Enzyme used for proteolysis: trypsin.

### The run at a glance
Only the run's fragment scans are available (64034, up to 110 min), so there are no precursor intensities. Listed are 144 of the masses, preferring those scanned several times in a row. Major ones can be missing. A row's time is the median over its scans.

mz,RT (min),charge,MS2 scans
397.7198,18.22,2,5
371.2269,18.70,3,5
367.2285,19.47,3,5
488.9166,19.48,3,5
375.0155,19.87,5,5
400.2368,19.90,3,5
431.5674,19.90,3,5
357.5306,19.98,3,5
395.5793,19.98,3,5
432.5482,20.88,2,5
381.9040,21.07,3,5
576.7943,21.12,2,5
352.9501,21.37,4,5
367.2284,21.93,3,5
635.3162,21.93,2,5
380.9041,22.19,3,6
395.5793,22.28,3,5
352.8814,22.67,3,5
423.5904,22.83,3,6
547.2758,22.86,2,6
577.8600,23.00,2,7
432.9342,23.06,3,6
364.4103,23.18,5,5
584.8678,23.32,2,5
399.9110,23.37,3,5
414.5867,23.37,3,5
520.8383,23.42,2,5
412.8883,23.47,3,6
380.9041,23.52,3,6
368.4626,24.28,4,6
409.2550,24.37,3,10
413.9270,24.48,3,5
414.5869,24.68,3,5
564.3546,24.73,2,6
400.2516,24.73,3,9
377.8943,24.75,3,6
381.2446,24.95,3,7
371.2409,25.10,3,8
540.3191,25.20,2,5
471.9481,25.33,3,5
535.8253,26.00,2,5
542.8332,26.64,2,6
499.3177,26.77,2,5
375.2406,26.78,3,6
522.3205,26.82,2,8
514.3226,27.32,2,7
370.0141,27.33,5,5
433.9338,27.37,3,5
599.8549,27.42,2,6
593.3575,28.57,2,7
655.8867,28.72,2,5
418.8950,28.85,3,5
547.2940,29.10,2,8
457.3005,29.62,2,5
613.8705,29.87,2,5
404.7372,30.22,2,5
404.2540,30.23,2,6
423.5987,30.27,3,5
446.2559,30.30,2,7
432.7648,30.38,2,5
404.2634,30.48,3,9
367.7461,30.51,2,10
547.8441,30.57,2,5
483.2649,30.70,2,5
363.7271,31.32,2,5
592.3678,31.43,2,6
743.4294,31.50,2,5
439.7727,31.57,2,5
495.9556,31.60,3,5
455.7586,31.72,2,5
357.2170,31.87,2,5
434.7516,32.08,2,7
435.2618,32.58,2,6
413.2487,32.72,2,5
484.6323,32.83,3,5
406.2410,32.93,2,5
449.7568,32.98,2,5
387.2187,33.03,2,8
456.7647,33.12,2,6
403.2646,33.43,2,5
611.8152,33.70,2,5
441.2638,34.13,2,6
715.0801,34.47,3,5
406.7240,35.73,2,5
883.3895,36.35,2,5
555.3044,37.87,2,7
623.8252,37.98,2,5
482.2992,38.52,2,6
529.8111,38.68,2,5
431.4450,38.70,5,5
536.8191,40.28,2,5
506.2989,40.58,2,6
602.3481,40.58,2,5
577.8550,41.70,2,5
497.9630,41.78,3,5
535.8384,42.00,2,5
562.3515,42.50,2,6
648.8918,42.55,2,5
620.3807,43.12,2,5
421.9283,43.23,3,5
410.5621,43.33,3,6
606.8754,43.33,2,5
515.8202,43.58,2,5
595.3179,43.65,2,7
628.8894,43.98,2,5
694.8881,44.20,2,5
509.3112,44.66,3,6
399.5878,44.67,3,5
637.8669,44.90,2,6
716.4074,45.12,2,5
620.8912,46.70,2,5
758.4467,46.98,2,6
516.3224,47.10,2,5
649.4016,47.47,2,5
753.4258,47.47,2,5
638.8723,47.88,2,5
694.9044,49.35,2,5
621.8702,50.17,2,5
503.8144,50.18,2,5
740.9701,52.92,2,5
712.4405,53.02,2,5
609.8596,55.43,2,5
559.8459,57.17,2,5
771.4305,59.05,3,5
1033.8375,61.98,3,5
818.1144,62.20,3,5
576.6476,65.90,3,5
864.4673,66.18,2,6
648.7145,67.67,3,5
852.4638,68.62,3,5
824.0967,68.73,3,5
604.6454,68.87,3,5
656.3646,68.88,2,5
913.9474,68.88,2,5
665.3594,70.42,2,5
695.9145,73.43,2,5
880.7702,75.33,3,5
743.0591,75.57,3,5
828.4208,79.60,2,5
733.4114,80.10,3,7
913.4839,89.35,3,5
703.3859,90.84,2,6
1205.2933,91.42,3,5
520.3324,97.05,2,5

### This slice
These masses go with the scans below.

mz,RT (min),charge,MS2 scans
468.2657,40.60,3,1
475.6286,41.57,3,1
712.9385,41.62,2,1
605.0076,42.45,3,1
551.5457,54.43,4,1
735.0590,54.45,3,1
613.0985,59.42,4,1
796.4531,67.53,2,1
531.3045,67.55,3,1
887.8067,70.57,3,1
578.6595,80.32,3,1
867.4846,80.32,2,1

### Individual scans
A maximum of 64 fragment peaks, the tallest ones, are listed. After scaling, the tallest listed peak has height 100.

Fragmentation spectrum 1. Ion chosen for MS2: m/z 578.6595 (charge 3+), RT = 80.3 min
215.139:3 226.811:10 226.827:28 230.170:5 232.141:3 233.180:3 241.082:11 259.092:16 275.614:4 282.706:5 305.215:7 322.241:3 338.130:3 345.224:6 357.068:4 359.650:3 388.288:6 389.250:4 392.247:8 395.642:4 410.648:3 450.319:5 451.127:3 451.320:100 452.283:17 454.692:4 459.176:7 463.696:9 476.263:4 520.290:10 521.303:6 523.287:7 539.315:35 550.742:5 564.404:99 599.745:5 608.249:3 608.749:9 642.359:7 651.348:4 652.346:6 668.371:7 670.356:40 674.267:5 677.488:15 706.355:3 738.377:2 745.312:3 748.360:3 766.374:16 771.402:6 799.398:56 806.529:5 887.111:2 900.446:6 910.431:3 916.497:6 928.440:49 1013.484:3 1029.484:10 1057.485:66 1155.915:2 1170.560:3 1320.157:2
Candidate: [+304.2071]-FSMEEEILK[+304.2071] (99%)
Annotation:
y1 451.320
y2 564.404
y2 2+ 282.706
y3 677.488
y4 806.529
b1 452.283
b2 539.315
b3 670.356
b4 799.398
b5 928.440
b6 1057.485
b7 1170.560
b2-H2O 521.303
b3-H2O 652.346
b5-H2O 910.431
a3 642.359
a4 771.402
a5 900.446
a6 1029.484
EE-H2O internal 241.082
EE internal 259.092
whole tag 305.215

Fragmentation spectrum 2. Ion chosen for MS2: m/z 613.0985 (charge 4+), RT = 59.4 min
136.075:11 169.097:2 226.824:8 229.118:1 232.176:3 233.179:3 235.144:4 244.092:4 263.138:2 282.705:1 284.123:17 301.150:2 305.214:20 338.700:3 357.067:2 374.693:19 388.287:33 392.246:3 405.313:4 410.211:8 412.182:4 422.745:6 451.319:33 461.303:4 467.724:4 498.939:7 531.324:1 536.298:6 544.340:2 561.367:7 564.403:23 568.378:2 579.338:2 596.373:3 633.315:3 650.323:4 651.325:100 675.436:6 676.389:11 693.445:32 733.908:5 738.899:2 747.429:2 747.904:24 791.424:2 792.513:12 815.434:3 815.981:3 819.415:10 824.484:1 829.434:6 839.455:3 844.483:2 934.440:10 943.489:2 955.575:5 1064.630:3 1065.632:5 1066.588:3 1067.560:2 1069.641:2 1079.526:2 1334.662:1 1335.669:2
Candidate: [+304.2071]-SSGDPADQK[+304.2071]YVELK[+304.2071] (99%)
Annotation:
y1 451.319
y2 564.403
y2 2+ 282.705
y3 693.445
y4 792.513
y5 955.575
y8 2+ 815.981
b1 392.246
b3 536.298
b4 651.325
b6 819.415
b7 934.440
b9 2+ 747.904
b10 2+ 829.434
b12 2+ 943.489
y3-H2O 675.436
b4-H2O 633.315
b9-H2O 2+ 738.899
a6 791.424
PA internal 169.097
VE internal 229.118
YV-CO internal 235.144
DQ internal 244.092
YV internal 263.138
DPA internal 284.123
PADQ internal 412.182
QK[+304.2071] internal 561.367
K[+304.2071]Y-CO internal 568.378
K[+304.2071]Y internal 596.373
DQK[+304.2071] internal 676.389
ADQK[+304.2071] internal 747.429
K[+304.2071]YVE internal 824.484
DQK[+304.2071]Y internal 839.455
PADQK[+304.2071] internal 844.483
imm(Y) 136.075
whole tag 305.214

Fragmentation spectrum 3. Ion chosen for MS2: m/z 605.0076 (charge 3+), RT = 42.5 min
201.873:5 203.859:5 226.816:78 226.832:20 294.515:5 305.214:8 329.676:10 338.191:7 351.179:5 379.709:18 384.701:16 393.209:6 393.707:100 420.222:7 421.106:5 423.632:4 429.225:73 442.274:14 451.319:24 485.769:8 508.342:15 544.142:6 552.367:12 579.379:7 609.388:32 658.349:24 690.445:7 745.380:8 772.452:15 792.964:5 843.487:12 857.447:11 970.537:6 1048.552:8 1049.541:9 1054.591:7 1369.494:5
Candidate: [+304.2071]-HSEQAIAYGTK[+304.2071] (85%) or [+304.2071]-HSEQALAYGTK[+304.2071] (15%)
Annotation under the best match:
y1 451.319
y2 552.367
y3 609.388
y4 772.452
y5 843.487
b1 442.274
b3 658.349
b3 2+ 329.676
b4 2+ 393.707
b5 857.447
b5 2+ 429.225
b6 970.537
b6 2+ 485.769
b4-H2O 2+ 384.701
b5-H2O 2+ 420.222
whole tag 305.214

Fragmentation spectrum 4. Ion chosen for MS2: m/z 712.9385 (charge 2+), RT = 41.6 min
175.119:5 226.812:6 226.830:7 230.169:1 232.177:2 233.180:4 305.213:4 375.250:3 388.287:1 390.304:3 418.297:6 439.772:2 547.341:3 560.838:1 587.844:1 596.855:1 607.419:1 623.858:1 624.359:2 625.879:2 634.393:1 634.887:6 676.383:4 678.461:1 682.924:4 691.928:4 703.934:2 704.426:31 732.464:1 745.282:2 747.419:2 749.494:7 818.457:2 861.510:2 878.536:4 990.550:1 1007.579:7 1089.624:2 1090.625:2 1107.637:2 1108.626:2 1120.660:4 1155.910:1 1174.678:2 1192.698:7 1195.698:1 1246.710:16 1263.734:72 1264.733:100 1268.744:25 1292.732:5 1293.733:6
Candidate: [+304.2071]-LEEAAK[+304.2071]R (99%)
Annotation:
y1 175.119
y2 607.419
y3 678.461
y4 749.494
y4 2+ 375.250
y5 878.536
y5 2+ 439.772
y6 1007.579
b1 418.297
b2 547.341
b3 676.383
b4 747.419
b5 818.457
b6 2+ 625.879
y4-NH3 732.464
y5-NH3 861.510
y6-NH3 990.550
a1 390.304
precursor-H2O 2+ 703.934
precursor-NH3 2+ 704.426
whole tag 305.213

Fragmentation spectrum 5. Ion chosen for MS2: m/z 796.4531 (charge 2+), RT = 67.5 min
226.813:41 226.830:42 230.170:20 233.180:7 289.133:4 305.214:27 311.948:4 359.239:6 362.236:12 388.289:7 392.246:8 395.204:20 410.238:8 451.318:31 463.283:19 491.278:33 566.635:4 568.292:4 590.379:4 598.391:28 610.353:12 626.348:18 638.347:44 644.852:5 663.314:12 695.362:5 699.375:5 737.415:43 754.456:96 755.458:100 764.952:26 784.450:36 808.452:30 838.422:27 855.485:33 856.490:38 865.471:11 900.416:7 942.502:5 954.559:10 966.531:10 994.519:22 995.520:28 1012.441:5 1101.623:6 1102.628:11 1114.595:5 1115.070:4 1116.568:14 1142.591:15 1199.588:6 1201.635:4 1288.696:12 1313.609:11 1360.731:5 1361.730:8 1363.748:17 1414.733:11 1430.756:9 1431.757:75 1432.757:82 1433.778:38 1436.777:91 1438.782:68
Candidate: [+304.2071]-GEFVAGEFK[+304.2071] (99%)
Annotation:
y1 451.318
y2 598.391
y4 784.450
y5 855.485
y6 954.559
y7 1101.623
b1 362.236
b2 491.278
b3 638.347
b4 737.415
b5 808.452
b6 865.471
b7 994.519
a2 463.283
a3 610.353
whole tag 305.214
Likely also present: [+304.2071]-SAYPDPQALIGR (2+, m/z 796.44): b3 626.348, y7 754.456, b5 838.422, y9 966.531

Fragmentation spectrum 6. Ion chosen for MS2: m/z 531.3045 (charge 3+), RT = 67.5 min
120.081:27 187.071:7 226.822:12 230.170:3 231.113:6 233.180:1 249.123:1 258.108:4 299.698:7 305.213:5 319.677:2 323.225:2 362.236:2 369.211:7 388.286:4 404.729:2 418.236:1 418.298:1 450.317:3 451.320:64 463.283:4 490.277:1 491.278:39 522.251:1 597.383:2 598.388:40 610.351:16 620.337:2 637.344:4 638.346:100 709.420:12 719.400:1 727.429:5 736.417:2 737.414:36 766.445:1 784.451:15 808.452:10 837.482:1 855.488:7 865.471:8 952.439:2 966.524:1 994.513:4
Same neutral mass as scan 5, at another charge and at about the same time. The peaks in common include that scan's b4, b5, b6, b7, y1, y2, y4 and y5.
Candidate: [+304.2071]-GEFVAGEFK[+304.2071] (99%)
Annotation:
y1 451.320
y2 598.388
y2 2+ 299.698
y3 727.429
y4 784.451
y5 855.488
b1 362.236
b2 491.278
b3 638.346
b4 737.414
b5 808.452
b6 865.471
b7 994.513
y3-H2O 709.420
y4-H2O 766.445
y5-H2O 837.482
b3-H2O 620.337
b4-H2O 719.400
a2 463.283
a3 610.351
a7 966.524
GE internal 187.071
AGE internal 258.108
imm(F) 120.081
whole tag 305.213

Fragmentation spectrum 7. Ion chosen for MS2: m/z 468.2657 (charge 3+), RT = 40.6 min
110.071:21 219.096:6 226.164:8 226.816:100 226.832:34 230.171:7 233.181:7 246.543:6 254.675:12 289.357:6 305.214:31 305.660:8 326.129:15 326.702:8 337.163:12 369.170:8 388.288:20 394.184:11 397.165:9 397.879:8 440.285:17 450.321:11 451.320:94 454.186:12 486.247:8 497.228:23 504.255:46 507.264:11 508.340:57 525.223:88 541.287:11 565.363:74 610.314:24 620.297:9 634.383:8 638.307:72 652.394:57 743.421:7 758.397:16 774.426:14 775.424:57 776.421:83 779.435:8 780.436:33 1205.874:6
Candidate: MGHAGAIISGGK[+304.2071] (99%)
Annotation:
y1 451.320
y1 2+ 226.164
y2 508.340
y2 2+ 254.675
y3 565.363
y4 652.394
y4 2+ 326.702
b3 326.129
b4 397.165
b5 454.186
b6 525.223
b7 638.307
y4-H2O 634.383
b7-H2O 620.297
a4 369.170
a6 497.228
a7 610.314
HAGA internal 337.163
imm(H) 110.071
whole tag 305.214

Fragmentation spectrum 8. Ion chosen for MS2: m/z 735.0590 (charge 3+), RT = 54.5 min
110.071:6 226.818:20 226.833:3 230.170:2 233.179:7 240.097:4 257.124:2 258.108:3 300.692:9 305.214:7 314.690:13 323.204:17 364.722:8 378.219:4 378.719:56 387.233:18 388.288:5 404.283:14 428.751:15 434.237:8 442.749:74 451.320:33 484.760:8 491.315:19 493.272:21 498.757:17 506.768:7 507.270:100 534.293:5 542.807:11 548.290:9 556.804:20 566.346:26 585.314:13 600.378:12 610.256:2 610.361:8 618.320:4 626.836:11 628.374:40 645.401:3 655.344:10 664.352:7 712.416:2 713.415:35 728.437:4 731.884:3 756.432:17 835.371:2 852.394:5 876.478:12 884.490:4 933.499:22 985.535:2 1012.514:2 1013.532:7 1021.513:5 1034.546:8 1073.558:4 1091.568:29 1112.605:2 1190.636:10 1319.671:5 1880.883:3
Candidate: [+304.2071]-VSHQQEVGTGYFDK[+304.2071] (99%)
Annotation:
y1 451.320
y2 566.346
y3 713.415
y4 876.478
y5 933.499
y6 1034.546
y7 1091.568
y8 1190.636
y9 1319.671
b1 404.283
b2 491.315
b3 628.374
b3 2+ 314.690
b4 756.432
b4 2+ 378.719
b5 884.490
b5 2+ 442.749
b6 1013.532
b6 2+ 507.270
b7 1112.605
b7 2+ 556.804
b8 2+ 585.314
b10 2+ 664.352
y7-H2O 1073.558
b3-H2O 610.361
b5-NH3 2+ 434.237
b6-NH3 2+ 498.757
b7-NH3 2+ 548.290
b9-H2O 2+ 626.836
b10-H2O 2+ 655.344
a3 600.378
a4 728.437
a6 985.535
QE-H2O internal 240.097
QQ internal 257.124
QE internal 258.108
imm(H) 110.071
whole tag 305.214

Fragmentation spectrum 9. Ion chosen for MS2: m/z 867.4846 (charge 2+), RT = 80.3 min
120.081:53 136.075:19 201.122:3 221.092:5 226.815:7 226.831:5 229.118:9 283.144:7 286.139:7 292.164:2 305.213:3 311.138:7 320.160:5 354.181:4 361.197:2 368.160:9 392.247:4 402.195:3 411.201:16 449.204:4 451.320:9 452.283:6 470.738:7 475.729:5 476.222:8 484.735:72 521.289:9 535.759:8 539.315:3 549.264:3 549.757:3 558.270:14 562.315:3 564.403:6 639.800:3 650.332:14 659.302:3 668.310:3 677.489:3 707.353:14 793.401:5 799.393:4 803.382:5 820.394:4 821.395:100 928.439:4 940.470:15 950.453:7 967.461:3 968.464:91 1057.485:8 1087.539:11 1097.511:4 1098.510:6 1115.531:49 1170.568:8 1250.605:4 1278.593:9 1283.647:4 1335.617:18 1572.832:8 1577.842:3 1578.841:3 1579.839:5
Same neutral mass as scan 1, in a different charge state and at about the same time. Recurring here: scan 1's b2, b4, b5, b6, b7, y1, y2 and y3.
Candidate: [+304.2071]-FSMEEEILK[+304.2071] (90%)
Annotation:
y1 451.320
y2 564.403
y3 677.489
b1 452.283
b2 539.315
b4 799.393
b5 928.439
b6 1057.485
b7 1170.568
b8 1283.647
imm(F) 120.081
whole tag 305.213

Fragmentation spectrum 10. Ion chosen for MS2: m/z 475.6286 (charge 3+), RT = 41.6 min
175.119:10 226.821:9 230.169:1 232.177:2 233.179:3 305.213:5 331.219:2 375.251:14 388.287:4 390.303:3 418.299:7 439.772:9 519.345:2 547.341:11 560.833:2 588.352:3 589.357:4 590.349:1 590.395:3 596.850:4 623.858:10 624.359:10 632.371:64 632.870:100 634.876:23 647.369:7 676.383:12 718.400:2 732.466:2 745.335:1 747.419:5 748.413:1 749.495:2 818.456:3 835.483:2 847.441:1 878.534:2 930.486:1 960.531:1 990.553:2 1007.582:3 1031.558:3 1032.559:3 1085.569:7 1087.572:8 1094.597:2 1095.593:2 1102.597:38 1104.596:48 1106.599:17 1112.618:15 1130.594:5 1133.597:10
Same neutral mass as scan 4, in a different charge state and at about the same time. The peaks in common include that scan's b4, b5, y1, y4, y4 2+, y5, y5 2+ and y6.
Candidate: [+304.2071]-LEEAAK[+304.2071]R (99%)
Annotation:
y1 175.119
y4 749.495
y4 2+ 375.251
y5 878.534
y5 2+ 439.772
y6 1007.582
b1 418.299
b2 547.341
b3 676.383
b4 747.419
b5 818.456
y2-NH3 590.395
y3-NH3 2+ 331.219
y4-NH3 732.466
y6-NH3 990.553
a1 390.303
a2 519.345
whole tag 305.213

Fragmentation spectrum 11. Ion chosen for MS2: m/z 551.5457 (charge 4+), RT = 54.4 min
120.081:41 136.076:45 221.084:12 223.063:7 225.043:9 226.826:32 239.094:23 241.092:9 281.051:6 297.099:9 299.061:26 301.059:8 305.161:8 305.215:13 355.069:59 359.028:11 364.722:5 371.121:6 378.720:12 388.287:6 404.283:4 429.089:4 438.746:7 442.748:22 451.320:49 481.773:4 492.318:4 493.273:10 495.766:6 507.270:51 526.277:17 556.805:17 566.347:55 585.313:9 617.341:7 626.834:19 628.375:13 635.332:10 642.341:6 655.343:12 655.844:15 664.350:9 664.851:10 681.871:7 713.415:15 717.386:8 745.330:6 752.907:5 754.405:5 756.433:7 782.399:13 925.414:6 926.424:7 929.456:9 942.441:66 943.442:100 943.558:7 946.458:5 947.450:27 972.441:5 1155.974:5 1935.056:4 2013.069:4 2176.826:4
Same neutral mass as scan 8, in a different charge state and at about the same time. Shared peaks include that scan's b5 2+, b6 2+, b7 2+, b8 2+, b10 2+, y1, y2 and y3.
Candidate: [+304.2071]-VSHQQEVGTGYFDK[+304.2071] (99%)
Annotation:
y1 451.320
y2 566.347
y3 713.415
y4 2+ 438.746
b1 404.283
b3 628.375
b4 756.433
b4 2+ 378.720
b5 2+ 442.748
b6 2+ 507.270
b7 2+ 556.805
b8 2+ 585.313
b10 2+ 664.350
b9-H2O 2+ 626.834
b10-H2O 2+ 655.343
imm(F) 120.081
imm(Y) 136.076
whole tag 305.215
b10-H2O 2+ isotope 655.844
b10 2+ isotope 664.851

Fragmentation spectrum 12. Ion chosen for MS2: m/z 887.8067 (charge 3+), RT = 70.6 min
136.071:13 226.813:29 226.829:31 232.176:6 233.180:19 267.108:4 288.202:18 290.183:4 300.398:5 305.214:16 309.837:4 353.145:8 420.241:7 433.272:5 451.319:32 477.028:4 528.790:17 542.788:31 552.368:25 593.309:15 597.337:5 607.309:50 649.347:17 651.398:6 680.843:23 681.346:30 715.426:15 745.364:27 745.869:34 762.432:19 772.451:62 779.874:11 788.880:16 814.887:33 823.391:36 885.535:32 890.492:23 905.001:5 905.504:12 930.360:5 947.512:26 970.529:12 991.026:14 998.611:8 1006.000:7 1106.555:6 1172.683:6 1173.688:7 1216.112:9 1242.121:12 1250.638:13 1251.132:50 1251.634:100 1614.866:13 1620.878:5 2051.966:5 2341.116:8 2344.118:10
Candidate: [+304.2071]-DATGIQGHEFESSIIGYTK[+304.2071] (99%)
Annotation:
y1 451.319
y2 552.368
y3 715.426
y4 772.451
y5 885.535
y6 998.611
y8 1172.683
b1 420.241
b4 649.347
b5 762.432
b6 890.492
b7 947.512
b8 2+ 542.788
b9 2+ 607.309
b10 2+ 680.843
b11 2+ 745.364
b12 2+ 788.880
b12-H2O 2+ 779.874
b13-H2O 2+ 823.391
HE internal 267.108
whole tag 305.214
b10 2+ isotope 681.346
b11 2+ isotope 745.869
y8 isotope 1173.688

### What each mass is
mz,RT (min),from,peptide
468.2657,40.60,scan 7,MGHAGAIISGGK[+304.2071]
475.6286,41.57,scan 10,[+304.2071]-LEEAAK[+304.2071]R
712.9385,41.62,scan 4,[+304.2071]-LEEAAK[+304.2071]R
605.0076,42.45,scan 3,[+304.2071]-HSEQAIAYGTK[+304.2071]
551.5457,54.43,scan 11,[+304.2071]-VSHQQEVGTGYFDK[+304.2071]
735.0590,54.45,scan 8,[+304.2071]-VSHQQEVGTGYFDK[+304.2071]
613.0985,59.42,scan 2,[+304.2071]-SSGDPADQK[+304.2071]YVELK[+304.2071]
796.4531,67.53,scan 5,[+304.2071]-GEFVAGEFK[+304.2071]
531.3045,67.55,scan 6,[+304.2071]-GEFVAGEFK[+304.2071]
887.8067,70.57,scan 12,[+304.2071]-DATGIQGHEFESSIIGYTK[+304.2071]
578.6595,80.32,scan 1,[+304.2071]-FSMEEEILK[+304.2071]
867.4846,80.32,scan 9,[+304.2071]-FSMEEEILK[+304.2071]